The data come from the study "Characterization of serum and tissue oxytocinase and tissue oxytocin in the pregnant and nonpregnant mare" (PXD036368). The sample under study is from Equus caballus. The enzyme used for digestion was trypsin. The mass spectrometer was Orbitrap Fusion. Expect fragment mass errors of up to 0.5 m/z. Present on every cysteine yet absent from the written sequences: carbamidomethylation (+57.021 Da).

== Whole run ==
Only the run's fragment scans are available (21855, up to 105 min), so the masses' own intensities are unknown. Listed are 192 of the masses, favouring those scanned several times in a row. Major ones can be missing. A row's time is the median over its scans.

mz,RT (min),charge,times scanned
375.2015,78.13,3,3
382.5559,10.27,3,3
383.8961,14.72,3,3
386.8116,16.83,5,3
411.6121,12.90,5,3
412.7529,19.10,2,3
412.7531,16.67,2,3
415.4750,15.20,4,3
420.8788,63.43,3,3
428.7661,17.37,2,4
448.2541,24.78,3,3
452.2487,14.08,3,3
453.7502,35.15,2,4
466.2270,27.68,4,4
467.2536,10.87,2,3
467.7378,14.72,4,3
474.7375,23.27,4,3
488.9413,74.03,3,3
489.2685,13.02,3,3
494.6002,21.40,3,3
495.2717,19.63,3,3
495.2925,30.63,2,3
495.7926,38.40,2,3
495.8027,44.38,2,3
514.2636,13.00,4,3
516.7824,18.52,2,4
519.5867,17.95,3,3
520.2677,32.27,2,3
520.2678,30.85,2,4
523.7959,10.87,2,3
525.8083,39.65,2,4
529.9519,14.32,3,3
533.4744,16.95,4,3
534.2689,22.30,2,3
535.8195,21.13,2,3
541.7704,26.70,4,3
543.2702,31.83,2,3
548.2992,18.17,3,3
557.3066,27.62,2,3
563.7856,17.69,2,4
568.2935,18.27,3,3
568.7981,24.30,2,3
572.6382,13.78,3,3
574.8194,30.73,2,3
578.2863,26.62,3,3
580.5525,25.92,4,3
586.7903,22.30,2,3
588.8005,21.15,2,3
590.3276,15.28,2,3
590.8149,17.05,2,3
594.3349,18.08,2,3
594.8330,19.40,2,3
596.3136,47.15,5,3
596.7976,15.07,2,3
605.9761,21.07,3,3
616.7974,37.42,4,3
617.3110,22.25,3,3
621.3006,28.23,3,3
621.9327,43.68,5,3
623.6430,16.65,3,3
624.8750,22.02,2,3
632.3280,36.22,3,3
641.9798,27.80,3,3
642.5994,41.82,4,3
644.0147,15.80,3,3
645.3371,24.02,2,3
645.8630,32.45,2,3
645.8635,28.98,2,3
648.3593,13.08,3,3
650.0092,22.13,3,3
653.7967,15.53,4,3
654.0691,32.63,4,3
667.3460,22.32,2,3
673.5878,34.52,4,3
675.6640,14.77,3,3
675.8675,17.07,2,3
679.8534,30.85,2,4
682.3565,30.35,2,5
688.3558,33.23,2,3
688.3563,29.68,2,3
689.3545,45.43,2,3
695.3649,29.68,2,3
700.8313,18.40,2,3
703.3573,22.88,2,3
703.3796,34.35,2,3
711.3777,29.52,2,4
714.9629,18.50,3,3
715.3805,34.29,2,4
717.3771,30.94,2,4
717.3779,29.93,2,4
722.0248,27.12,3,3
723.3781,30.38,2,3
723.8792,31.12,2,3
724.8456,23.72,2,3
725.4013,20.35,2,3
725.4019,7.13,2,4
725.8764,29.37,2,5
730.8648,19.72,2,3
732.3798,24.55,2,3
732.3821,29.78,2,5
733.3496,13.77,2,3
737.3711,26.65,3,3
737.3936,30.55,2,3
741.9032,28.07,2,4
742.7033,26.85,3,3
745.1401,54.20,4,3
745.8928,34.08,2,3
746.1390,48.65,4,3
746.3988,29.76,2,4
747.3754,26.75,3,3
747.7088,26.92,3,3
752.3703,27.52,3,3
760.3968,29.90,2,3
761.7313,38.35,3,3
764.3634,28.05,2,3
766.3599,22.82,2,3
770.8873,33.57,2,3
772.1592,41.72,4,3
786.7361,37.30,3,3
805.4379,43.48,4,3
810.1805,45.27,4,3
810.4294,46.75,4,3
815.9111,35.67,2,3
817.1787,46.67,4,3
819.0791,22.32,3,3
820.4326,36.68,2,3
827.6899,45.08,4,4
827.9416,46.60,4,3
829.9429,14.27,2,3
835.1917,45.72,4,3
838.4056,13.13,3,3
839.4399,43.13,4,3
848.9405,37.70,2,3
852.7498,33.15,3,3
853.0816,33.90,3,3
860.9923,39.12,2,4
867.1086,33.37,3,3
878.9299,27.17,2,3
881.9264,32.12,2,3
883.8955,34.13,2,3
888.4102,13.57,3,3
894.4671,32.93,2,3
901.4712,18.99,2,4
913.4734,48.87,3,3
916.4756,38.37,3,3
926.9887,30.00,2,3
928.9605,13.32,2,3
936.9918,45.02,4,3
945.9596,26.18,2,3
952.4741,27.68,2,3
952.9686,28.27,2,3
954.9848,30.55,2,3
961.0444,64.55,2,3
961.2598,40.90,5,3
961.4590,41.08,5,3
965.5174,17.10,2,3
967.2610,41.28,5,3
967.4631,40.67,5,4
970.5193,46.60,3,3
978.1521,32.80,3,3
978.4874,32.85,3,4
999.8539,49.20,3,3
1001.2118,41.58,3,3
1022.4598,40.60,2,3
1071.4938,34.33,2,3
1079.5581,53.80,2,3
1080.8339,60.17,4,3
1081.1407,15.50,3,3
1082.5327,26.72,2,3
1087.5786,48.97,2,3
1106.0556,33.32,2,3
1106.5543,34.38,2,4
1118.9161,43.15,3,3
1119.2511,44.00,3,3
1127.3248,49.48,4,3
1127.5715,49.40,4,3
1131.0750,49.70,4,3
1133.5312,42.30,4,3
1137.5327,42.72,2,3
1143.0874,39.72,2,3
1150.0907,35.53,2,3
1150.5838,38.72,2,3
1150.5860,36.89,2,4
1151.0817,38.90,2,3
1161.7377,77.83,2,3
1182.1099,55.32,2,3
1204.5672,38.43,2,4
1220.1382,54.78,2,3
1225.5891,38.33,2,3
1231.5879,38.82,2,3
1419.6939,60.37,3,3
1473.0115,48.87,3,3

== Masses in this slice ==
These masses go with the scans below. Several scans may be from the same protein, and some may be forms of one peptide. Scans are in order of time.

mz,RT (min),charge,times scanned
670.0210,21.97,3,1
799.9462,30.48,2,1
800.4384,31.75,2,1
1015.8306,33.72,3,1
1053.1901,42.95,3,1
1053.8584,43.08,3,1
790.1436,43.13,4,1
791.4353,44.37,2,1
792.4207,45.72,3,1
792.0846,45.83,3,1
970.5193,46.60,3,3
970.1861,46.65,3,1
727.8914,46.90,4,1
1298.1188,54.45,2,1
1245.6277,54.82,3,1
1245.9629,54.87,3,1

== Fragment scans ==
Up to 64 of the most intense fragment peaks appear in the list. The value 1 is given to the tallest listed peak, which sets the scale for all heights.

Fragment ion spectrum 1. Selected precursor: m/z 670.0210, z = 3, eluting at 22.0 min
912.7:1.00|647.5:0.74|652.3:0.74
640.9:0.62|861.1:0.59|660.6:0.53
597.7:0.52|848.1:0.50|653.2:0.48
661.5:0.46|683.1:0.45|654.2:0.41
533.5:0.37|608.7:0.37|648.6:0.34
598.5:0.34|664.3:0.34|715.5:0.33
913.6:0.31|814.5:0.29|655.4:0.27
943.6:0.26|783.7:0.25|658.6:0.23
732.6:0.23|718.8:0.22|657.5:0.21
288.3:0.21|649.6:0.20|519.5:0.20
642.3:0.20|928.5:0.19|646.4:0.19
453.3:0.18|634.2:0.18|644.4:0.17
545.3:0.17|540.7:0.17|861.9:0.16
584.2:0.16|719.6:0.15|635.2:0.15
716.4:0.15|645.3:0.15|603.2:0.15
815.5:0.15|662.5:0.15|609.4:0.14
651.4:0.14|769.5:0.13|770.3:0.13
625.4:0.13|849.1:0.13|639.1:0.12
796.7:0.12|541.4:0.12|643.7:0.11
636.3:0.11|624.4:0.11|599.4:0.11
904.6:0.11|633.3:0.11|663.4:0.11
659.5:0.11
Suggested sequence: ALEEETRVHEVAVQELR 99%
Fragment annotation:
912.7:1.00 [y15^2]|647.5:0.74 [b11^2]|652.3:0.74 [?]
640.9:0.62 [?]|861.1:0.59 [b15^2]|660.6:0.53 [?]
597.7:0.52 [b10^2]|848.1:0.50 [y14^2]|653.2:0.48 [?]
661.5:0.46 [?]|683.1:0.45 [b12^2]|654.2:0.41 [?]
533.5:0.37 [b9^2]|608.7:0.37 [y15^3]|648.6:0.34 [?]
598.5:0.34 [?]|664.3:0.34 [precursor-H2O^3]|715.5:0.33 [y6]
913.6:0.31 [?]|814.5:0.29 [y7]|655.4:0.27 [?]
943.6:0.26 [y8]|783.7:0.25 [y13^2]|658.6:0.23 [?]
732.6:0.23 [b13^2]|718.8:0.22 [?]|657.5:0.21 [?]
288.3:0.21 [y2]|649.6:0.20 [?]|519.5:0.20 [?]
642.3:0.20 [?]|928.5:0.19 [b8]|646.4:0.19 [?]
453.3:0.18 [?]|634.2:0.18 [?]|644.4:0.17 [y5]
545.3:0.17 [y4]|540.7:0.17 [?]|861.9:0.16 [?]
584.2:0.16 [?]|719.6:0.15 [?]|635.2:0.15 [?]
716.4:0.15 [y6 13C]|645.3:0.15 [?]|603.2:0.15 [?]
815.5:0.15 [y7 13C]|662.5:0.15 [?]|609.4:0.14 [?]
651.4:0.14 [?]|769.5:0.13 [?]|770.3:0.13 [?]
625.4:0.13 [?]|849.1:0.13 [?]|639.1:0.12 [?]
796.7:0.12 [b14^2]|541.4:0.12 [?]|643.7:0.11 [?]
636.3:0.11 [?]|624.4:0.11 [?]|599.4:0.11 [?]
904.6:0.11 [?]|633.3:0.11 [?]|663.4:0.11 [?]
659.5:0.11 [?]

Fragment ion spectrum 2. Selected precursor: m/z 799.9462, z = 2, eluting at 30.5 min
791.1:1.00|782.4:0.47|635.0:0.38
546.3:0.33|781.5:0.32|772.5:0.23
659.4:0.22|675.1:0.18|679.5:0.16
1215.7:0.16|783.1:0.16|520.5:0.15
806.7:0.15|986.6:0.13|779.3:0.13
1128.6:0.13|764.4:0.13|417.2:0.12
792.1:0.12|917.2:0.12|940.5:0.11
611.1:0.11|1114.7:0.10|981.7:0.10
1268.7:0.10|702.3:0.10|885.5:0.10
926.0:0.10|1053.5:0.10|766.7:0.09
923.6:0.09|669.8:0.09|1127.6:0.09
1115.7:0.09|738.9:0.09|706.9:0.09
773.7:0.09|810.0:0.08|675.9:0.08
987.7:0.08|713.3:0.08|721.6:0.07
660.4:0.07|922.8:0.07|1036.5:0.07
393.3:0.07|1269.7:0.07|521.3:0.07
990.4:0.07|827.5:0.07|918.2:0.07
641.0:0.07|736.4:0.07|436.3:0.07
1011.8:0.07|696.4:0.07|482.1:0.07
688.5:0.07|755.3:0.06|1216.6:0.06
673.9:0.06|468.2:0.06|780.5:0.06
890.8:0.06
Suggested sequence: QAALTQTLLIENGAR 99%
Fragment annotation:
791.1:1.00 [precursor-H2O^2]|782.4:0.47 [?]|635.0:0.38 [?]
546.3:0.33 [y5]|781.5:0.32 [?]|772.5:0.23 [y7]
659.4:0.22 [y6]|675.1:0.18 [?]|679.5:0.16 [?]
1215.7:0.16 [y11]|783.1:0.16 [?]|520.5:0.15 [?]
806.7:0.15 [?]|986.6:0.13 [y9]|779.3:0.13 [?]
1128.6:0.13 [?]|764.4:0.13 [?]|417.2:0.12 [y4]
792.1:0.12 [?]|917.2:0.12 [?]|940.5:0.11 [b9]
611.1:0.11 [?]|1114.7:0.10 [y10]|981.7:0.10 [?]
1268.7:0.10 [?]|702.3:0.10 [?]|885.5:0.10 [y8]
926.0:0.10 [?]|1053.5:0.10 [b10]|766.7:0.09 [?]
923.6:0.09 [b9-NH3]|669.8:0.09 [?]|1127.6:0.09 [?]
1115.7:0.09 [y10 13C]|738.9:0.09 [?]|706.9:0.09 [?]
773.7:0.09 [?]|810.0:0.08 [?]|675.9:0.08 [?]
987.7:0.08 [y9 13C]|713.3:0.08 [?]|721.6:0.07 [?]
660.4:0.07 [y6 13C]|922.8:0.07 [?]|1036.5:0.07 [?]
393.3:0.07 [?]|1269.7:0.07 [?]|521.3:0.07 [?]
990.4:0.07 [?]|827.5:0.07 [b8]|918.2:0.07 [?]
641.0:0.07 [?]|736.4:0.07 [?]|436.3:0.07 [?]
1011.8:0.07 [?]|696.4:0.07 [b7-H2O]|482.1:0.07 [?]
688.5:0.07 [?]|755.3:0.06 [?]|1216.6:0.06 [y11 13C]
673.9:0.06 [?]|468.2:0.06 [b5-NH3]|780.5:0.06 [?]
890.8:0.06 [?]

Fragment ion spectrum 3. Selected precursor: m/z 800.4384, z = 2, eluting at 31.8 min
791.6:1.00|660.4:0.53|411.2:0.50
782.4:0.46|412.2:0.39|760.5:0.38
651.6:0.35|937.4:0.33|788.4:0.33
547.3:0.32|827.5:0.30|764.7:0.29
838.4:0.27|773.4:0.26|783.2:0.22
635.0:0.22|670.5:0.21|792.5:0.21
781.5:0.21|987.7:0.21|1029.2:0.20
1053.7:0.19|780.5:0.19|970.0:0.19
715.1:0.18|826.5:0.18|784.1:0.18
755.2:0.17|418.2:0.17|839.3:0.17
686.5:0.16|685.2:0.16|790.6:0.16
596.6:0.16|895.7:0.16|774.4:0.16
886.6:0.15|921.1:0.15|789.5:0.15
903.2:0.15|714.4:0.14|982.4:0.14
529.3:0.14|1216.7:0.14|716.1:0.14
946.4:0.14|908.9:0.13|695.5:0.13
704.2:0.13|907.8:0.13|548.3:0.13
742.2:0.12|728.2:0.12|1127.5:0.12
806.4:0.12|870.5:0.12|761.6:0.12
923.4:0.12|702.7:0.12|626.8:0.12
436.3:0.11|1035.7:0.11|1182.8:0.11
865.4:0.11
Suggested sequence: QAALTQTLLIEN[Deamidated]GAR 95%
Fragment annotation:
791.6:1.00 [precursor-H2O^2]|660.4:0.53 [y6]|411.2:0.50 [?]
782.4:0.46 [?]|412.2:0.39 [?]|760.5:0.38 [?]
651.6:0.35 [?]|937.4:0.33 [?]|788.4:0.33 [?]
547.3:0.32 [y5]|827.5:0.30 [b8]|764.7:0.29 [?]
838.4:0.27 [?]|773.4:0.26 [y7]|783.2:0.22 [?]
635.0:0.22 [?]|670.5:0.21 [?]|792.5:0.21 [?]
781.5:0.21 [?]|987.7:0.21 [y9]|1029.2:0.20 [?]
1053.7:0.19 [b10]|780.5:0.19 [?]|970.0:0.19 [?]
715.1:0.18 [?]|826.5:0.18 [?]|784.1:0.18 [?]
755.2:0.17 [?]|418.2:0.17 [y4]|839.3:0.17 [?]
686.5:0.16 [?]|685.2:0.16 [?]|790.6:0.16 [?]
596.6:0.16 [?]|895.7:0.16 [?]|774.4:0.16 [y7 13C]
886.6:0.15 [y8]|921.1:0.15 [?]|789.5:0.15 [?]
903.2:0.15 [?]|714.4:0.14 [b7]|982.4:0.14 [?]
529.3:0.14 [?]|1216.7:0.14 [y11]|716.1:0.14 [?]
946.4:0.14 [?]|908.9:0.13 [?]|695.5:0.13 [?]
704.2:0.13 [?]|907.8:0.13 [?]|548.3:0.13 [y5 13C]
742.2:0.12 [?]|728.2:0.12 [?]|1127.5:0.12 [?]
806.4:0.12 [?]|870.5:0.12 [?]|761.6:0.12 [?]
923.4:0.12 [?]|702.7:0.12 [?]|626.8:0.12 [?]
436.3:0.11 [?]|1035.7:0.11 [b10-H2O]|1182.8:0.11 [b11]
865.4:0.11 [?]

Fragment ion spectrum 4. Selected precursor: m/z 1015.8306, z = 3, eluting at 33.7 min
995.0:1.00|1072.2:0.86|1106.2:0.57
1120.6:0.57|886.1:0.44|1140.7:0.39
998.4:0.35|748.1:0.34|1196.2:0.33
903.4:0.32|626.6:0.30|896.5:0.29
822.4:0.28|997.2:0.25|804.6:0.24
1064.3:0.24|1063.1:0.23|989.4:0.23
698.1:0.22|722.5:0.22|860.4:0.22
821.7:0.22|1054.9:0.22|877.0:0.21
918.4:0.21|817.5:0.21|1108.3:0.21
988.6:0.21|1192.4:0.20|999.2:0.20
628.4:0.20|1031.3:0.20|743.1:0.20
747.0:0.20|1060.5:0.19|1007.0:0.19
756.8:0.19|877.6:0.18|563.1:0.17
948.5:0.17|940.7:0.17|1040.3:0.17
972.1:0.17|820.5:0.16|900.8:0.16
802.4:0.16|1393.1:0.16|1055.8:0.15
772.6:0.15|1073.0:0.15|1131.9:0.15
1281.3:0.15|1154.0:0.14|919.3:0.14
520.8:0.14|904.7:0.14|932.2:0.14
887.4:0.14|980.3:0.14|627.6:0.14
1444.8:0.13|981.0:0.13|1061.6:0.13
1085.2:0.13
Suggested sequence: VYVYLQHPAGM[Oxidation]EPTPTLTLTGHDEFGR 90%
Fragment annotation:
995.0:1.00 [?]|1072.2:0.86 [y20^2]|1106.2:0.57 [b20-H2O^2]
1120.6:0.57 [?]|886.1:0.44 [y16^2]|1140.7:0.39 [y21^2]
998.4:0.35 [?]|748.1:0.34 [?]|1196.2:0.33 [?]
903.4:0.32 [b7]|626.6:0.30 [?]|896.5:0.29 [?]
822.4:0.28 [?]|997.2:0.25 [?]|804.6:0.24 [?]
1064.3:0.24 [?]|1063.1:0.23 [?]|989.4:0.23 [?]
698.1:0.22 [?]|722.5:0.22 [y13^2]|860.4:0.22 [?]
821.7:0.22 [y15^2]|1054.9:0.22 [?]|877.0:0.21 [?]
918.4:0.21 [y8]|817.5:0.21 [y7]|1108.3:0.21 [?]
988.6:0.21 [?]|1192.4:0.20 [?]|999.2:0.20 [?]
628.4:0.20 [?]|1031.3:0.20 [?]|743.1:0.20 [?]
747.0:0.20 [?]|1060.5:0.19 [?]|1007.0:0.19 [?]
756.8:0.19 [?]|877.6:0.18 [?]|563.1:0.17 [?]
948.5:0.17 [?]|940.7:0.17 [?]|1040.3:0.17 [?]
972.1:0.17 [?]|820.5:0.16 [?]|900.8:0.16 [b16^2]
802.4:0.16 [?]|1393.1:0.16 [?]|1055.8:0.15 [?]
772.6:0.15 [?]|1073.0:0.15 [?]|1131.9:0.15 [?]
1281.3:0.15 [?]|1154.0:0.14 [?]|919.3:0.14 [y8 13C]
520.8:0.14 [?]|904.7:0.14 [?]|932.2:0.14 [?]
887.4:0.14 [?]|980.3:0.14 [?]|627.6:0.14 [?]
1444.8:0.13 [?]|981.0:0.13 [?]|1061.6:0.13 [?]
1085.2:0.13 [?]

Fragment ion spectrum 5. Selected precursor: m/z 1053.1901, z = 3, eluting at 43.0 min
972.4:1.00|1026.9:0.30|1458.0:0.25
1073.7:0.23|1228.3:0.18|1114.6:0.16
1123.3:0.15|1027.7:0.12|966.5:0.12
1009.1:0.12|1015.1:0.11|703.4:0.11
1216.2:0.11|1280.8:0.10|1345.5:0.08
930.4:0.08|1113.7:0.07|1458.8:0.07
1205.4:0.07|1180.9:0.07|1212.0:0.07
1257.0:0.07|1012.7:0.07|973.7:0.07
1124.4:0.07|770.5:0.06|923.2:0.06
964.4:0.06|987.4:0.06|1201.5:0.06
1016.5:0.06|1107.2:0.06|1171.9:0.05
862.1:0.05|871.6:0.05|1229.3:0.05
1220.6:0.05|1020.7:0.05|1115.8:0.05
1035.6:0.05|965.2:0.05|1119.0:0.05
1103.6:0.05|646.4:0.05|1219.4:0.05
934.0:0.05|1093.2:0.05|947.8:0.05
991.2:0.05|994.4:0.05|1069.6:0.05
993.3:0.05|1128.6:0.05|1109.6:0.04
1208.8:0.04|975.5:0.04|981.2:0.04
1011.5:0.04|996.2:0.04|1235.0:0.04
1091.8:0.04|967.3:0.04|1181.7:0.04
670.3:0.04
Suggested sequence: DQPQEEADVGPAVHHVYELINLGPSSISR 90%
Fragment annotation:
972.4:1.00 [y27^3]|1026.9:0.30 [?]|1458.0:0.25 [y27^2]
1073.7:0.23 [y20^2]|1228.3:0.18 [b22^2]|1114.6:0.16 [?]
1123.3:0.15 [y21^2]|1027.7:0.12 [?]|966.5:0.12 [b27^3 or y27-H2O^3]
1009.1:0.12 [y28-H2O^3]|1015.1:0.11 [y28^3]|703.4:0.11 [y7]
1216.2:0.11 [y23^2]|1280.8:0.10 [y24^2]|1345.5:0.08 [y25^2]
930.4:0.08 [y9]|1113.7:0.07 [?]|1458.8:0.07 [?]
1205.4:0.07 [?]|1180.9:0.07 [y22^2]|1212.0:0.07 [?]
1257.0:0.07 [?]|1012.7:0.07 [?]|973.7:0.07 [?]
1124.4:0.07 [?]|770.5:0.06 [?]|923.2:0.06 [?]
964.4:0.06 [?]|987.4:0.06 [?]|1201.5:0.06 [?]
1016.5:0.06 [?]|1107.2:0.06 [?]|1171.9:0.05 [?]
862.1:0.05 [?]|871.6:0.05 [?]|1229.3:0.05 [?]
1220.6:0.05 [?]|1020.7:0.05 [?]|1115.8:0.05 [?]
1035.6:0.05 [?]|965.2:0.05 [?]|1119.0:0.05 [?]
1103.6:0.05 [?]|646.4:0.05 [y6]|1219.4:0.05 [?]
934.0:0.05 [?]|1093.2:0.05 [?]|947.8:0.05 [?]
991.2:0.05 [?]|994.4:0.05 [?]|1069.6:0.05 [b10]
993.3:0.05 [?]|1128.6:0.05 [?]|1109.6:0.04 [?]
1208.8:0.04 [?]|975.5:0.04 [?]|981.2:0.04 [?]
1011.5:0.04 [?]|996.2:0.04 [?]|1235.0:0.04 [?]
1091.8:0.04 [?]|967.3:0.04 [?]|1181.7:0.04 [?]
670.3:0.04 [?]

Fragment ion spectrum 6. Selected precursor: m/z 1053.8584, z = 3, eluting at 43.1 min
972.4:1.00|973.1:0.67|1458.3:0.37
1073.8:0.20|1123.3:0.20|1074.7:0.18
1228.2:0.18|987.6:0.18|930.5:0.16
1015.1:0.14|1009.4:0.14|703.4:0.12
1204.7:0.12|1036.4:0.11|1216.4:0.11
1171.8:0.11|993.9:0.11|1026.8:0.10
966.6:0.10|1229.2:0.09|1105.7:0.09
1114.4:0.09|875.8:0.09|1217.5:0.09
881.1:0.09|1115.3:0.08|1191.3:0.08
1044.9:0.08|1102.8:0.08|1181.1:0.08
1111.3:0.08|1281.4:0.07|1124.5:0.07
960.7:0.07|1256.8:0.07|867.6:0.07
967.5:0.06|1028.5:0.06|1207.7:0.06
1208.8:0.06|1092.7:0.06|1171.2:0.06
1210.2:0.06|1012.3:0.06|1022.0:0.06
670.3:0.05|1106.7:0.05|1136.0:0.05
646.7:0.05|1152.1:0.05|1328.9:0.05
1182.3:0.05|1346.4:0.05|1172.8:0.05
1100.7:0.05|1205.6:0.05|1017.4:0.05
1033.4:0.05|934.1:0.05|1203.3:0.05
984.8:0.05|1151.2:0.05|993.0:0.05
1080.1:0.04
Suggested sequence: DQPQEEADVGPAVHHVYELINLGPSSISR isolated at M+2 90%
Fragment annotation:
972.4:1.00 [y27^3]|973.1:0.67 [?]|1458.3:0.37 [?]
1073.8:0.20 [y20^2]|1123.3:0.20 [y21^2]|1074.7:0.18 [?]
1228.2:0.18 [b22^2]|987.6:0.18 [y18-H2O^2]|930.5:0.16 [y9]
1015.1:0.14 [y28^3]|1009.4:0.14 [?]|703.4:0.12 [y7]
1204.7:0.12 [?]|1036.4:0.11 [?]|1216.4:0.11 [y23^2]
1171.8:0.11 [b21^2 or y22-H2O^2]|993.9:0.11 [?]|1026.8:0.10 [?]
966.6:0.10 [?]|1229.2:0.09 [?]|1105.7:0.09 [b20-H2O^2]
1114.4:0.09 [b20^2 or y21-H2O^2]|875.8:0.09 [?]|1217.5:0.09 [?]
881.1:0.09 [?]|1115.3:0.08 [?]|1191.3:0.08 [?]
1044.9:0.08 [?]|1102.8:0.08 [?]|1181.1:0.08 [?]
1111.3:0.08 [?]|1281.4:0.07 [?]|1124.5:0.07 [?]
960.7:0.07 [?]|1256.8:0.07 [b23^2]|867.6:0.07 [?]
967.5:0.06 [?]|1028.5:0.06 [?]|1207.7:0.06 [?]
1208.8:0.06 [?]|1092.7:0.06 [?]|1171.2:0.06 [?]
1210.2:0.06 [?]|1012.3:0.06 [b9]|1022.0:0.06 [?]
670.3:0.05 [?]|1106.7:0.05 [?]|1136.0:0.05 [?]
646.7:0.05 [?]|1152.1:0.05 [?]|1328.9:0.05 [?]
1182.3:0.05 [?]|1346.4:0.05 [?]|1172.8:0.05 [?]
1100.7:0.05 [?]|1205.6:0.05 [?]|1017.4:0.05 [?]
1033.4:0.05 [?]|934.1:0.05 [?]|1203.3:0.05 [?]
984.8:0.05 [?]|1151.2:0.05 [?]|993.0:0.05 [?]
1080.1:0.04 [?]

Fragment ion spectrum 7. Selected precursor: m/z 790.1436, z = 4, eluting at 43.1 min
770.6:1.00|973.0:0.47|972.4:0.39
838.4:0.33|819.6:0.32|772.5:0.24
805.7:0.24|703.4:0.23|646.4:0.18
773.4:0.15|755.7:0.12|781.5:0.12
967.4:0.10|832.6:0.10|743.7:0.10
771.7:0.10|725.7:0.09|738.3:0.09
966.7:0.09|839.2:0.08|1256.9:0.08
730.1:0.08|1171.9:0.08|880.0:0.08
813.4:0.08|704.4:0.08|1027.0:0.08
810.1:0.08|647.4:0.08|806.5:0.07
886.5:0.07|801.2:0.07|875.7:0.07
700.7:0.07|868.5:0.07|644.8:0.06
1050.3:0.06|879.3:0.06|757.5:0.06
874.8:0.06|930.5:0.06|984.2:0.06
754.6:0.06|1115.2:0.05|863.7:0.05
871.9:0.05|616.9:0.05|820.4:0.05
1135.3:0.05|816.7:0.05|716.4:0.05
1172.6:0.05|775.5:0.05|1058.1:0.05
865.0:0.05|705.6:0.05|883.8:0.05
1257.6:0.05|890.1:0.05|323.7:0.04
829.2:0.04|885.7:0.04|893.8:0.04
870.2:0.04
Same neutral mass as scan 5, in a different charge state and at about the same time. Recurring here: scan 5's y6, y7, y9 and y27^3.
Suggested sequence: DQPQEEADVGPAVHHVYELINLGPSSISR 90%
Fragment annotation:
770.6:1.00 [?]|973.0:0.47 [?]|972.4:0.39 [y27^3]
838.4:0.33 [b23^3]|819.6:0.32 [?]|772.5:0.24 [?]
805.7:0.24 [?]|703.4:0.23 [y7]|646.4:0.18 [y6]
773.4:0.15 [?]|755.7:0.12 [?]|781.5:0.12 [?]
967.4:0.10 [?]|832.6:0.10 [?]|743.7:0.10 [?]
771.7:0.10 [?]|725.7:0.09 [?]|738.3:0.09 [?]
966.7:0.09 [?]|839.2:0.08 [?]|1256.9:0.08 [b23^2]
730.1:0.08 [?]|1171.9:0.08 [b21^2 or y22-H2O^2]|880.0:0.08 [?]
813.4:0.08 [?]|704.4:0.08 [y7 13C]|1027.0:0.08 [?]
810.1:0.08 [?]|647.4:0.08 [y6 13C]|806.5:0.07 [?]
886.5:0.07 [?]|801.2:0.07 [?]|875.7:0.07 [?]
700.7:0.07 [?]|868.5:0.07 [?]|644.8:0.06 [?]
1050.3:0.06 [?]|879.3:0.06 [?]|757.5:0.06 [?]
874.8:0.06 [?]|930.5:0.06 [y9]|984.2:0.06 [?]
754.6:0.06 [?]|1115.2:0.05 [?]|863.7:0.05 [?]
871.9:0.05 [?]|616.9:0.05 [?]|820.4:0.05 [?]
1135.3:0.05 [?]|816.7:0.05 [?]|716.4:0.05 [?]
1172.6:0.05 [?]|775.5:0.05 [?]|1058.1:0.05 [b19^2]
865.0:0.05 [?]|705.6:0.05 [?]|883.8:0.05 [?]
1257.6:0.05 [?]|890.1:0.05 [?]|323.7:0.04 [y6^2]
829.2:0.04 [?]|885.7:0.04 [?]|893.8:0.04 [?]
870.2:0.04 [?]

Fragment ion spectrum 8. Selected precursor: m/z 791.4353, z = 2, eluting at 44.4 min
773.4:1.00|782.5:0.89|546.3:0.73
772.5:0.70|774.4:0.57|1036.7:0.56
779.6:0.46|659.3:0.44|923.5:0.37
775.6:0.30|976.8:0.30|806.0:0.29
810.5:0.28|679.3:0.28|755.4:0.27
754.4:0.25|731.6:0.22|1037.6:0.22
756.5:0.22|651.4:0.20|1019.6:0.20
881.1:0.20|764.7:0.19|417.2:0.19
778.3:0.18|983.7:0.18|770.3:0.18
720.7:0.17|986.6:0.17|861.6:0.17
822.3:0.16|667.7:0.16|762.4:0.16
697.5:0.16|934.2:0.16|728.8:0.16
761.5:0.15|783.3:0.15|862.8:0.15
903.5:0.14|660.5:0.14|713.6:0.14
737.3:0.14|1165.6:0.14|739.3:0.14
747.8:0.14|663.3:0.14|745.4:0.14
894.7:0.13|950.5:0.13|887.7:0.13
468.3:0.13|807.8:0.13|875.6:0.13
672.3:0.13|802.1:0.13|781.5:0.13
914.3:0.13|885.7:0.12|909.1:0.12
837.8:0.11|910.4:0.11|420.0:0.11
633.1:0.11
Against scan 2, the neutral mass is about 17.02 Da lighter. Recurring here: that scan's y4, y5, y6, y7, y8 and y9. Shifted by that mass: scan 2's b8 to 810.5, b9 to 923.5, b10 to 1036.7.
Suggested sequence: [Gln->pyro-Glu]-QAALTQTLLIENGAR 99%
Fragment annotation:
773.4:1.00 [?]|782.5:0.89 [precursor-H2O^2]|546.3:0.73 [y5]
772.5:0.70 [y7]|774.4:0.57 [?]|1036.7:0.56 [b10]
779.6:0.46 [?]|659.3:0.44 [y6]|923.5:0.37 [b9]
775.6:0.30 [?]|976.8:0.30 [?]|806.0:0.29 [?]
810.5:0.28 [b8]|679.3:0.28 [b7-H2O]|755.4:0.27 [y7-NH3]
754.4:0.25 [y7-H2O]|731.6:0.22 [?]|1037.6:0.22 [b10 13C]
756.5:0.22 [?]|651.4:0.20 [?]|1019.6:0.20 [b10-NH3]
881.1:0.20 [?]|764.7:0.19 [?]|417.2:0.19 [y4]
778.3:0.18 [?]|983.7:0.18 [?]|770.3:0.18 [?]
720.7:0.17 [?]|986.6:0.17 [y9]|861.6:0.17 [?]
822.3:0.16 [?]|667.7:0.16 [?]|762.4:0.16 [?]
697.5:0.16 [?]|934.2:0.16 [?]|728.8:0.16 [?]
761.5:0.15 [?]|783.3:0.15 [?]|862.8:0.15 [?]
903.5:0.14 [?]|660.5:0.14 [y6 13C]|713.6:0.14 [?]
737.3:0.14 [?]|1165.6:0.14 [b11]|739.3:0.14 [?]
747.8:0.14 [?]|663.3:0.14 [?]|745.4:0.14 [?]
894.7:0.13 [?]|950.5:0.13 [?]|887.7:0.13 [?]
468.3:0.13 [b5]|807.8:0.13 [?]|875.6:0.13 [?]
672.3:0.13 [?]|802.1:0.13 [?]|781.5:0.13 [?]
914.3:0.13 [?]|885.7:0.12 [y8]|909.1:0.12 [?]
837.8:0.11 [?]|910.4:0.11 [?]|420.0:0.11 [?]
633.1:0.11 [?]

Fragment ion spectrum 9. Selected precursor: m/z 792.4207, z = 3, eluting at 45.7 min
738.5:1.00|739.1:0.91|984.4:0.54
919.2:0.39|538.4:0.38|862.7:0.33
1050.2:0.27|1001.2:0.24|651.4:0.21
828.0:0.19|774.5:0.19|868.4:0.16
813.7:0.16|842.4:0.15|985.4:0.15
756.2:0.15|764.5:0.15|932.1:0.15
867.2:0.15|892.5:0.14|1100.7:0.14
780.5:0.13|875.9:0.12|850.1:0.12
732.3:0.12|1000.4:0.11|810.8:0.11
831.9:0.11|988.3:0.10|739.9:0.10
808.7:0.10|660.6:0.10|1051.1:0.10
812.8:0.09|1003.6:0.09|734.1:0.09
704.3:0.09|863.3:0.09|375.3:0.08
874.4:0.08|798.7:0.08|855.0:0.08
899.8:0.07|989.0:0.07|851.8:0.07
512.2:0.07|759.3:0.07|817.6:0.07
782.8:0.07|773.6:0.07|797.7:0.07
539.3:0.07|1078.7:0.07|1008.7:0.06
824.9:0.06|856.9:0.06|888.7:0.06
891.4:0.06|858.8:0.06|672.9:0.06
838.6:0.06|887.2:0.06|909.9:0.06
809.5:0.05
Suggested sequence: GVLELSCPQALEGQQLLYVTR isolated at M+1 99%
Fragment annotation:
738.5:1.00 [?]|739.1:0.91 [?]|984.4:0.54 [b9]
919.2:0.39 [b17^2]|538.4:0.38 [y4]|862.7:0.33 [b16^2]
1050.2:0.27 [b19^2]|1001.2:0.24 [?]|651.4:0.21 [y5]
828.0:0.19 [?]|774.5:0.19 [?]|868.4:0.16 [?]
813.7:0.16 [?]|842.4:0.15 [?]|985.4:0.15 [b9 13C]
756.2:0.15 [?]|764.5:0.15 [y6]|932.1:0.15 [y16^2]
867.2:0.15 [?]|892.5:0.14 [y7]|1100.7:0.14 [b20^2 or y19-H2O^2]
780.5:0.13 [?]|875.9:0.12 [?]|850.1:0.12 [?]
732.3:0.12 [?]|1000.4:0.11 [?]|810.8:0.11 [?]
831.9:0.11 [?]|988.3:0.10 [?]|739.9:0.10 [?]
808.7:0.10 [y14^2]|660.6:0.10 [y11^2]|1051.1:0.10 [?]
812.8:0.09 [?]|1003.6:0.09 [y8-NH3]|734.1:0.09 [?]
704.3:0.09 [?]|863.3:0.09 [?]|375.3:0.08 [y3]
874.4:0.08 [y7-H2O]|798.7:0.08 [?]|855.0:0.08 [?]
899.8:0.07 [?]|989.0:0.07 [?]|851.8:0.07 [?]
512.2:0.07 [?]|759.3:0.07 [b7]|817.6:0.07 [?]
782.8:0.07 [?]|773.6:0.07 [?]|797.7:0.07 [?]
539.3:0.07 [?]|1078.7:0.07 [?]|1008.7:0.06 [?]
824.9:0.06 [?]|856.9:0.06 [?]|888.7:0.06 [y15^2]
891.4:0.06 [?]|858.8:0.06 [?]|672.9:0.06 [?]
838.6:0.06 [?]|887.2:0.06 [?]|909.9:0.06 [?]
809.5:0.05 [?]

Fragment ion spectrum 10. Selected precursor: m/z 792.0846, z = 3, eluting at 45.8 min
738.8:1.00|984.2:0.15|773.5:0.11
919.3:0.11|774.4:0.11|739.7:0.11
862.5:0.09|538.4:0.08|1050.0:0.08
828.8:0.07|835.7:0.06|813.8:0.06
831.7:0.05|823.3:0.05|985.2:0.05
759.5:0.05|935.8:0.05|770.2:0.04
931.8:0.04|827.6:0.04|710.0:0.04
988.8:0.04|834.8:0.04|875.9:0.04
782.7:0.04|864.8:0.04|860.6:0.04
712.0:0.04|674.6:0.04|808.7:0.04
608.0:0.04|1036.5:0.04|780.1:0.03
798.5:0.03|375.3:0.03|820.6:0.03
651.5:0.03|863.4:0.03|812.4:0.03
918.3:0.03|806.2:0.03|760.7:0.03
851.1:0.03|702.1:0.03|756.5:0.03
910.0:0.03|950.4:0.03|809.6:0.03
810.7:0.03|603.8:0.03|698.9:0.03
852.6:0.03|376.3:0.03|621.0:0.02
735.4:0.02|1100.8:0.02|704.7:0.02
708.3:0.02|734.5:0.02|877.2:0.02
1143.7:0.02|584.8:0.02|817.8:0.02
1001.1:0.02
Suggested sequence: GVLELSCPQALEGQQLLYVTR 90%
Fragment annotation:
738.8:1.00 [?]|984.2:0.15 [b9]|773.5:0.11 [?]
919.3:0.11 [b17^2]|774.4:0.11 [?]|739.7:0.11 [?]
862.5:0.09 [b16^2]|538.4:0.08 [y4]|1050.0:0.08 [?]
828.8:0.07 [?]|835.7:0.06 [?]|813.8:0.06 [?]
831.7:0.05 [?]|823.3:0.05 [?]|985.2:0.05 [b9 13C]
759.5:0.05 [b7]|935.8:0.05 [?]|770.2:0.04 [?]
931.8:0.04 [?]|827.6:0.04 [?]|710.0:0.04 [?]
988.8:0.04 [?]|834.8:0.04 [?]|875.9:0.04 [?]
782.7:0.04 [?]|864.8:0.04 [?]|860.6:0.04 [?]
712.0:0.04 [?]|674.6:0.04 [?]|808.7:0.04 [?]
608.0:0.04 [?]|1036.5:0.04 [?]|780.1:0.03 [?]
798.5:0.03 [?]|375.3:0.03 [y3]|820.6:0.03 [?]
651.5:0.03 [?]|863.4:0.03 [?]|812.4:0.03 [?]
918.3:0.03 [?]|806.2:0.03 [?]|760.7:0.03 [?]
851.1:0.03 [?]|702.1:0.03 [?]|756.5:0.03 [?]
910.0:0.03 [?]|950.4:0.03 [?]|809.6:0.03 [?]
810.7:0.03 [?]|603.8:0.03 [?]|698.9:0.03 [?]
852.6:0.03 [?]|376.3:0.03 [?]|621.0:0.02 [?]
735.4:0.02 [?]|1100.8:0.02 [?]|704.7:0.02 [?]
708.3:0.02 [?]|734.5:0.02 [?]|877.2:0.02 [?]
1143.7:0.02 [?]|584.8:0.02 [?]|817.8:0.02 [?]
1001.1:0.02 [?]

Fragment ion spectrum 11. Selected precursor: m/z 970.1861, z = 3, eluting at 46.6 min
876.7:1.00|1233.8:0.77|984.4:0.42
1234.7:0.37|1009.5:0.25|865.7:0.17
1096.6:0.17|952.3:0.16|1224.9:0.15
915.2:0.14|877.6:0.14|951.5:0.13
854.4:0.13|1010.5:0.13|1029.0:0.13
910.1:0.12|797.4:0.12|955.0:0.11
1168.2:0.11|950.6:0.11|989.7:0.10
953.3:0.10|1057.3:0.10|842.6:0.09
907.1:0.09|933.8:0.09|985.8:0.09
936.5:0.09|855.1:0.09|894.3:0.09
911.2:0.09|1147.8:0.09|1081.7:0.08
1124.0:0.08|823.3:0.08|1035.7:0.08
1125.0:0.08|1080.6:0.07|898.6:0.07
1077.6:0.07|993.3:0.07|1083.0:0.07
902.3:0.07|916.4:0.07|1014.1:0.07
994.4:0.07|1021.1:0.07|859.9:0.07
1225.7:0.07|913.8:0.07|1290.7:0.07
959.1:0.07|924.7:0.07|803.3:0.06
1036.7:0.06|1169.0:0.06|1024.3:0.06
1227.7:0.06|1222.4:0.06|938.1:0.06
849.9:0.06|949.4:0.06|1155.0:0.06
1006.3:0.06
Suggested sequence: GLGSKPSQVLLPLWAAGHSPDFFGSALR 90%
Fragment annotation:
876.7:1.00 [?]|1233.8:0.77 [y23^2 or y11]|984.4:0.42 [?]
1234.7:0.37 [?]|1009.5:0.25 [y9]|865.7:0.17 [?]
1096.6:0.17 [y10]|952.3:0.16 [?]|1224.9:0.15 [?]
915.2:0.14 [y17^2]|877.6:0.14 [?]|951.5:0.13 [?]
854.4:0.13 [b9]|1010.5:0.13 [y9 13C]|1029.0:0.13 [?]
910.1:0.12 [?]|797.4:0.12 [y7]|955.0:0.11 [?]
1168.2:0.11 [?]|950.6:0.11 [b19^2 or b10-NH3]|989.7:0.10 [?]
953.3:0.10 [?]|1057.3:0.10 [?]|842.6:0.09 [?]
907.1:0.09 [b18^2]|933.8:0.09 [?]|985.8:0.09 [?]
936.5:0.09 [?]|855.1:0.09 [?]|894.3:0.09 [?]
911.2:0.09 [?]|1147.8:0.09 [?]|1081.7:0.08 [?]
1124.0:0.08 [?]|823.3:0.08 [?]|1035.7:0.08 [?]
1125.0:0.08 [?]|1080.6:0.07 [b11]|898.6:0.07 [?]
1077.6:0.07 [y20^2]|993.3:0.07 [?]|1083.0:0.07 [?]
902.3:0.07 [?]|916.4:0.07 [?]|1014.1:0.07 [?]
994.4:0.07 [?]|1021.1:0.07 [?]|859.9:0.07 [?]
1225.7:0.07 [?]|913.8:0.07 [?]|1290.7:0.07 [?]
959.1:0.07 [?]|924.7:0.07 [?]|803.3:0.06 [?]
1036.7:0.06 [?]|1169.0:0.06 [?]|1024.3:0.06 [?]
1227.7:0.06 [?]|1222.4:0.06 [?]|938.1:0.06 [?]
849.9:0.06 [?]|949.4:0.06 [?]|1155.0:0.06 [?]
1006.3:0.06 [?]

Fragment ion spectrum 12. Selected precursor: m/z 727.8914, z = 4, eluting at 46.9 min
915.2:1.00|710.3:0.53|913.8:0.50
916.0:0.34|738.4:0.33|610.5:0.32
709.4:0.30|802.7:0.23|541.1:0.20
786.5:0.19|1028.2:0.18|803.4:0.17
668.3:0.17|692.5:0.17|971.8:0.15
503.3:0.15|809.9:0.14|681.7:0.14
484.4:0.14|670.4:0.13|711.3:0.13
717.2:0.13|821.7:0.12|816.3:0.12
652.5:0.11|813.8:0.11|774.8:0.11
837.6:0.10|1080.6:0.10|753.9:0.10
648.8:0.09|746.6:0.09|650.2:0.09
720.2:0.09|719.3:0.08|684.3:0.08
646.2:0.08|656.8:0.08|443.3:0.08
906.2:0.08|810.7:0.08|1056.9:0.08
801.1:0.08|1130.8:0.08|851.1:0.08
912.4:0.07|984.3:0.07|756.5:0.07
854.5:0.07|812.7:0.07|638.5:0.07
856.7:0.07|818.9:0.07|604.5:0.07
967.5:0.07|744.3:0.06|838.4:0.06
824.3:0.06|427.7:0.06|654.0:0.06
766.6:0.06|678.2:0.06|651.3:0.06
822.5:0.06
The same neutral mass as scan 11, in a different charge state and at about the same time. The peaks in common include scan 11's b9, b11 and y17^2.
Suggested sequence: GLGSKPSQVLLPLWAAGHSPDFFGSALR 99%
Fragment annotation:
915.2:1.00 [y17^2]|710.3:0.53 [?]|913.8:0.50 [y26^3]
916.0:0.34 [?]|738.4:0.33 [b8-NH3 or b14^2]|610.5:0.32 [y17^3]
709.4:0.30 [?]|802.7:0.23 [?]|541.1:0.20 [b11^2]
786.5:0.19 [?]|1028.2:0.18 [y19^2]|803.4:0.17 [?]
668.3:0.17 [?]|692.5:0.17 [?]|971.8:0.15 [y18^2]
503.3:0.15 [y5]|809.9:0.14 [y15^2 or b16^2]|681.7:0.14 [?]
484.4:0.14 [b10^2]|670.4:0.13 [?]|711.3:0.13 [?]
717.2:0.13 [y14^2]|821.7:0.12 [?]|816.3:0.12 [?]
652.5:0.11 [?]|813.8:0.11 [?]|774.8:0.11 [b15^2]
837.6:0.10 [?]|1080.6:0.10 [b11]|753.9:0.10 [b22^3]
648.8:0.09 [?]|746.6:0.09 [?]|650.2:0.09 [y6]
720.2:0.09 [?]|719.3:0.08 [?]|684.3:0.08 [?]
646.2:0.08 [b13^2 or y12^2]|656.8:0.08 [?]|443.3:0.08 [b5]
906.2:0.08 [?]|810.7:0.08 [?]|1056.9:0.08 [?]
801.1:0.08 [?]|1130.8:0.08 [?]|851.1:0.08 [?]
912.4:0.07 [y8]|984.3:0.07 [?]|756.5:0.07 [?]
854.5:0.07 [b9]|812.7:0.07 [?]|638.5:0.07 [?]
856.7:0.07 [?]|818.9:0.07 [?]|604.5:0.07 [?]
967.5:0.07 [b10]|744.3:0.06 [?]|838.4:0.06 [?]
824.3:0.06 [?]|427.7:0.06 [?]|654.0:0.06 [?]
766.6:0.06 [?]|678.2:0.06 [?]|651.3:0.06 [?]
822.5:0.06 [?]

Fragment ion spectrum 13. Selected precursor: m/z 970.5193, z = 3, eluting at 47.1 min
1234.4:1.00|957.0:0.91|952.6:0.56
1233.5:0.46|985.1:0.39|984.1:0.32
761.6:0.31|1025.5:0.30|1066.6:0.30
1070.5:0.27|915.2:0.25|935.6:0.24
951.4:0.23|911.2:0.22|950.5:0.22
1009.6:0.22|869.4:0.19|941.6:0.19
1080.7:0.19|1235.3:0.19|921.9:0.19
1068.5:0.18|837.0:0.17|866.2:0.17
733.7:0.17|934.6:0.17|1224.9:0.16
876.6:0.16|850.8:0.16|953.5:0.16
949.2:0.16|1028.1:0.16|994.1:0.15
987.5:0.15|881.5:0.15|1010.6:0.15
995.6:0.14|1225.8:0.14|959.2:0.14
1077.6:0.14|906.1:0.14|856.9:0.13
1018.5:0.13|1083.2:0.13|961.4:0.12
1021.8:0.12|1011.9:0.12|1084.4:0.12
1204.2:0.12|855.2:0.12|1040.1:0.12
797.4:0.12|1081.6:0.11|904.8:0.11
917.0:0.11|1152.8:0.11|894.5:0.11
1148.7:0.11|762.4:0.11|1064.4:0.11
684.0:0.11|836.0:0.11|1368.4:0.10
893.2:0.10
Suggested sequence: GLGSKPSQ[Deamidated]VLLPLWAAGHSPDFFGSALR 25%; GLGSKPSQVLLPLWAAGHSPDFFGSALR isolated at M+1 15%; another sequence or form 60%
Fragment annotation (top candidate):
1234.4:1.00 [y23^2]|957.0:0.91 [?]|952.6:0.56 [?]
1233.5:0.46 [y11]|985.1:0.39 [?]|984.1:0.32 [?]
761.6:0.31 [?]|1025.5:0.30 [?]|1066.6:0.30 [?]
1070.5:0.27 [?]|915.2:0.25 [y17^2]|935.6:0.24 [?]
951.4:0.23 [?]|911.2:0.22 [?]|950.5:0.22 [?]
1009.6:0.22 [y9]|869.4:0.19 [?]|941.6:0.19 [?]
1080.7:0.19 [?]|1235.3:0.19 [?]|921.9:0.19 [?]
1068.5:0.18 [?]|837.0:0.17 [?]|866.2:0.17 [?]
733.7:0.17 [?]|934.6:0.17 [?]|1224.9:0.16 [?]
876.6:0.16 [?]|850.8:0.16 [?]|953.5:0.16 [?]
949.2:0.16 [?]|1028.1:0.16 [y19^2]|994.1:0.15 [?]
987.5:0.15 [?]|881.5:0.15 [?]|1010.6:0.15 [y9 13C]
995.6:0.14 [?]|1225.8:0.14 [?]|959.2:0.14 [?]
1077.6:0.14 [y20^2]|906.1:0.14 [?]|856.9:0.13 [?]
1018.5:0.13 [?]|1083.2:0.13 [?]|961.4:0.12 [?]
1021.8:0.12 [?]|1011.9:0.12 [?]|1084.4:0.12 [?]
1204.2:0.12 [b23^2]|855.2:0.12 [?]|1040.1:0.12 [?]
797.4:0.12 [y7]|1081.6:0.11 [?]|904.8:0.11 [?]
917.0:0.11 [?]|1152.8:0.11 [?]|894.5:0.11 [?]
1148.7:0.11 [?]|762.4:0.11 [?]|1064.4:0.11 [?]
684.0:0.11 [?]|836.0:0.11 [?]|1368.4:0.10 [b27^2]
893.2:0.10 [?]

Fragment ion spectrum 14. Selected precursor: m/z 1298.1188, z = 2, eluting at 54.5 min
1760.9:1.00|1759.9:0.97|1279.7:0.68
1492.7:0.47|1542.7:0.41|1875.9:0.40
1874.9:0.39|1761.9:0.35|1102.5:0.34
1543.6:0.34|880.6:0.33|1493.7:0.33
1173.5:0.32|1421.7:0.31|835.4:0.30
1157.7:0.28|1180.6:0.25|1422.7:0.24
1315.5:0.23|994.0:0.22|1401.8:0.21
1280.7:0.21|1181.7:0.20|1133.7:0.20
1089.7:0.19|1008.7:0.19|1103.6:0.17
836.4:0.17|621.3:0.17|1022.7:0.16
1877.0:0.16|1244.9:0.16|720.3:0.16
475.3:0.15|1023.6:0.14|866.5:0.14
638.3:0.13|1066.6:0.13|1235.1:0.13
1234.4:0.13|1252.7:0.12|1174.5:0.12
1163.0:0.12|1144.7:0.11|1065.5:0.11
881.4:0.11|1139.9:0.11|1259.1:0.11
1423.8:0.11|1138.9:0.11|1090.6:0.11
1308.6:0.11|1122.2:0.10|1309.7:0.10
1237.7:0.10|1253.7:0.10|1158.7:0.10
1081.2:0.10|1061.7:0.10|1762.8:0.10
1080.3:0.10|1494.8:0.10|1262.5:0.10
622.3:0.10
Suggested sequence: DDVSGFVDPGLALQDAQDLYAAGEK isolated at M+1 99%
Fragment annotation:
1760.9:1.00 [y17 13C]|1759.9:0.97 [y17]|1279.7:0.68 [?]
1492.7:0.47 [y14]|1542.7:0.41 [?]|1875.9:0.40 [y18 13C]
1874.9:0.39 [y18]|1761.9:0.35 [?]|1102.5:0.34 [b11]
1543.6:0.34 [?]|880.6:0.33 [y17^2]|1493.7:0.33 [y14 13C]
1173.5:0.32 [b12]|1421.7:0.31 [y13]|835.4:0.30 [b8]
1157.7:0.28 [?]|1180.6:0.25 [y11]|1422.7:0.24 [y13 13C]
1315.5:0.23 [?]|994.0:0.22 [?]|1401.8:0.21 [?]
1280.7:0.21 [?]|1181.7:0.20 [y11 13C]|1133.7:0.20 [?]
1089.7:0.19 [y21^2]|1008.7:0.19 [?]|1103.6:0.17 [b11 13C]
836.4:0.17 [b8 13C]|621.3:0.17 [b6]|1022.7:0.16 [?]
1877.0:0.16 [?]|1244.9:0.16 [?]|720.3:0.16 [b7]
475.3:0.15 [y5]|1023.6:0.14 [?]|866.5:0.14 [y8]
638.3:0.13 [y6]|1066.6:0.13 [?]|1235.1:0.13 [?]
1234.4:0.13 [?]|1252.7:0.12 [?]|1174.5:0.12 [b12 13C]
1163.0:0.12 [?]|1144.7:0.11 [?]|1065.5:0.11 [y10]
881.4:0.11 [?]|1139.9:0.11 [?]|1259.1:0.11 [?]
1423.8:0.11 [?]|1138.9:0.11 [?]|1090.6:0.11 [?]
1308.6:0.11 [y12]|1122.2:0.10 [?]|1309.7:0.10 [y12 13C]
1237.7:0.10 [?]|1253.7:0.10 [?]|1158.7:0.10 [?]
1081.2:0.10 [?]|1061.7:0.10 [?]|1762.8:0.10 [?]
1080.3:0.10 [?]|1494.8:0.10 [?]|1262.5:0.10 [?]
622.3:0.10 [?]

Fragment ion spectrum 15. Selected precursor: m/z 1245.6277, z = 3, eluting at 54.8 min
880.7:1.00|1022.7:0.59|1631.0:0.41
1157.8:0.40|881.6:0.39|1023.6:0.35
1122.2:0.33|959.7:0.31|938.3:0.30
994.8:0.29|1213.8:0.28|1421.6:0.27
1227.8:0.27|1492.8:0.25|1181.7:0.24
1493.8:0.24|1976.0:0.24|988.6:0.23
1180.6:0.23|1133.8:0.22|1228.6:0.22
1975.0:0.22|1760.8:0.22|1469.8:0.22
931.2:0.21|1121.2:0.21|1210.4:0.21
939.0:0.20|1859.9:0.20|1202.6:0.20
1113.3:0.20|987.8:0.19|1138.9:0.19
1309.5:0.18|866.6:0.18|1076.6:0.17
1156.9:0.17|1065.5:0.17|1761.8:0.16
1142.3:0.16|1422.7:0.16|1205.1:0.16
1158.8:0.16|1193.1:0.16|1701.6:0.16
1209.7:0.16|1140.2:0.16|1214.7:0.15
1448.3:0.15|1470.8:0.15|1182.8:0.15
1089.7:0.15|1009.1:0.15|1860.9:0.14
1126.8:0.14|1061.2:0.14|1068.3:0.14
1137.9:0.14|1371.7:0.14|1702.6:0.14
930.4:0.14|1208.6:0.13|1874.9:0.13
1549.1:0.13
Suggested sequence: ILVCLLQGSR[Deamidated]DDVSGFVDPGLALQDAQDLYAAGEK 90%; ILVCLLQGSRDDVSGFVDPGLALQ[Deamidated]DAQDLYAAGEK 5%
Fragment annotation (top candidate):
880.7:1.00 [y17^2]|1022.7:0.59 [?]|1631.0:0.41 [b30^2]
1157.8:0.40 [b22^2]|881.6:0.39 [?]|1023.6:0.35 [?]
1122.2:0.33 [b21^2]|959.7:0.31 [?]|938.3:0.30 [y18^2]
994.8:0.29 [?]|1213.8:0.28 [?]|1421.6:0.27 [y13]
1227.8:0.27 [?]|1492.8:0.25 [y14]|1181.7:0.24 [?]
1493.8:0.24 [y14 13C]|1976.0:0.24 [?]|988.6:0.23 [b18^2]
1180.6:0.23 [y11]|1133.8:0.22 [?]|1228.6:0.22 [?]
1975.0:0.22 [?]|1760.8:0.22 [?]|1469.8:0.22 [?]
931.2:0.21 [b17^2]|1121.2:0.21 [?]|1210.4:0.21 [?]
939.0:0.20 [?]|1859.9:0.20 [?]|1202.6:0.20 [?]
1113.3:0.20 [b21-H2O^2]|987.8:0.19 [y19^2]|1138.9:0.19 [?]
1309.5:0.18 [?]|866.6:0.18 [y8]|1076.6:0.17 [?]
1156.9:0.17 [?]|1065.5:0.17 [y10 or b20^2]|1761.8:0.16 [?]
1142.3:0.16 [?]|1422.7:0.16 [y13 13C]|1205.1:0.16 [b23-H2O^2]
1158.8:0.16 [?]|1193.1:0.16 [?]|1701.6:0.16 [?]
1209.7:0.16 [?]|1140.2:0.16 [?]|1214.7:0.15 [?]
1448.3:0.15 [y28^2]|1470.8:0.15 [?]|1182.8:0.15 [?]
1089.7:0.15 [y21^2]|1009.1:0.15 [?]|1860.9:0.14 [?]
1126.8:0.14 [?]|1061.2:0.14 [y20^2]|1068.3:0.14 [?]
1137.9:0.14 [?]|1371.7:0.14 [b12 or b26^2]|1702.6:0.14 [?]
930.4:0.14 [?]|1208.6:0.13 [?]|1874.9:0.13 [y18]
1549.1:0.13 [?]

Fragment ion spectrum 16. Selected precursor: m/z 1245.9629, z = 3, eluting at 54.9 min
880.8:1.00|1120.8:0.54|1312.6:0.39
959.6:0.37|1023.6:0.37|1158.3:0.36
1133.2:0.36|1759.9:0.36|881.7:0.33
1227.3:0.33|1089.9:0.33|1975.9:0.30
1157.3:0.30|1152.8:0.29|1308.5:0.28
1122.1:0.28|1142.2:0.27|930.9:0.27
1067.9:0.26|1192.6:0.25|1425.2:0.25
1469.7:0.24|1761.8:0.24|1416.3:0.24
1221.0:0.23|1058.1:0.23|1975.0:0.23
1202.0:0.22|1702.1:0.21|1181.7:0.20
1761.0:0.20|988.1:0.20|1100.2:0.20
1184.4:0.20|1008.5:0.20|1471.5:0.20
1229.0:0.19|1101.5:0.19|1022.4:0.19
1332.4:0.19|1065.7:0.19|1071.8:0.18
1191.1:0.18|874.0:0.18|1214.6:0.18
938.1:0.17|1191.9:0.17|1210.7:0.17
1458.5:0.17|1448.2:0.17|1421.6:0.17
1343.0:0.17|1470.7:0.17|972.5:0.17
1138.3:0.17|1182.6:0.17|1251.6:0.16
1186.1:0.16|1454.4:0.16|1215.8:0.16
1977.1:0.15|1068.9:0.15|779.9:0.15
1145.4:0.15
Suggested sequence: ILVCLLQGSRDDVSGFVDPGLALQDAQDLYAAGEK isolated at M+2 75%; ILVCLLQ[Deamidated]GSRDDVSGFVDPGLALQDAQDLYAAGEK isolated at M+1 10%
Fragment annotation (top candidate):
880.8:1.00 [y17^2 or b16^2]|1120.8:0.54 [?]|1312.6:0.39 [?]
959.6:0.37 [?]|1023.6:0.37 [?]|1158.3:0.36 [?]
1133.2:0.36 [y22^2]|1759.9:0.36 [y17]|881.7:0.33 [?]
1227.3:0.33 [?]|1089.9:0.33 [y21^2]|1975.9:0.30 [b18 13C]
1157.3:0.30 [b22^2]|1152.8:0.29 [?]|1308.5:0.28 [y12]
1122.1:0.28 [?]|1142.2:0.27 [?]|930.9:0.27 [b17^2]
1067.9:0.26 [?]|1192.6:0.25 [?]|1425.2:0.25 [?]
1469.7:0.24 [b13]|1761.8:0.24 [?]|1416.3:0.24 [?]
1221.0:0.23 [?]|1058.1:0.23 [?]|1975.0:0.23 [b18]
1202.0:0.22 [?]|1702.1:0.21 [?]|1181.7:0.20 [?]
1761.0:0.20 [?]|988.1:0.20 [b18^2]|1100.2:0.20 [?]
1184.4:0.20 [?]|1008.5:0.20 [?]|1471.5:0.20 [?]
1229.0:0.19 [?]|1101.5:0.19 [?]|1022.4:0.19 [?]
1332.4:0.19 [?]|1065.7:0.19 [?]|1071.8:0.18 [?]
1191.1:0.18 [?]|874.0:0.18 [?]|1214.6:0.18 [?]
938.1:0.17 [y18^2]|1191.9:0.17 [?]|1210.7:0.17 [?]
1458.5:0.17 [?]|1448.2:0.17 [?]|1421.6:0.17 [y13]
1343.0:0.17 [?]|1470.7:0.17 [b13 13C]|972.5:0.17 [?]
1138.3:0.17 [?]|1182.6:0.17 [?]|1251.6:0.16 [?]
1186.1:0.16 [?]|1454.4:0.16 [?]|1215.8:0.16 [?]
1977.1:0.15 [?]|1068.9:0.15 [?]|779.9:0.15 [?]
1145.4:0.15 [?]

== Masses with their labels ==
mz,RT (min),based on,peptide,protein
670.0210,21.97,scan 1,ALEEETRVHEVAVQELR,MYH14
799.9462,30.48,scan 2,QAALTQTLLIENGAR,ITGA5
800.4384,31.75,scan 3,QAALTQTLLIEN[Deamidated]GAR,ITGA5
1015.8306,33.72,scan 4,VYVYLQHPAGM[Oxidation]EPTPTLTLTGHDEFGR,ITGA5
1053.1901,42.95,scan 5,DQPQEEADVGPAVHHVYELINLGPSSISR,ITGA5
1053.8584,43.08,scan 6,DQPQEEADVGPAVHHVYELINLGPSSISR isolated at M+2,ITGA5
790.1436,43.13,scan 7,DQPQEEADVGPAVHHVYELINLGPSSISR,ITGA5
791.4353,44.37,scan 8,[Gln->pyro-Glu]-QAALTQTLLIENGAR,ITGA5
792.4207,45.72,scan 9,GVLELSCPQALEGQQLLYVTR isolated at M+1,ITGA5
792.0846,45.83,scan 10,GVLELSCPQALEGQQLLYVTR,ITGA5
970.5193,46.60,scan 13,GLGSKPSQ[Deamidated]VLLPLWAAGHSPDFFGSALR (only a guess),"ITGA5, if the peptide is right"
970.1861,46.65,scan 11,GLGSKPSQVLLPLWAAGHSPDFFGSALR,ITGA5
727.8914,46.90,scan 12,GLGSKPSQVLLPLWAAGHSPDFFGSALR,ITGA5
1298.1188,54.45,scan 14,DDVSGFVDPGLALQDAQDLYAAGEK isolated at M+1,Annexin (A0A5F5Q0A5)
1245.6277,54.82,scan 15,ILVCLLQGSR[Deamidated]DDVSGFVDPGLALQDAQDLYAAGEK (site uncertain),Annexin (A0A5F5Q0A5)
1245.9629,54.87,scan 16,ILVCLLQGSRDDVSGFVDPGLALQDAQDLYAAGEK isolated at M+2 (uncertain),Annexin (A0A5F5Q0A5)

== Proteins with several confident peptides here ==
- Scans 2, 3, 4, 5, 6, 7, 8, 9, 10, 11 and 12: 5 peptides of Integrin subunit alpha 5 (ITGA5, A0A5F5PIJ7). These scans cover residues 370-396, 439-466, 572-586 and 819-868 of its 1046 residues. Scan 13 may belong here too.
- Scans 14, 15 and 16: 2 peptides of Annexin (LOC100052045, A0A5F5Q0A5). These scans cover residues 158-192 of its 323 residues.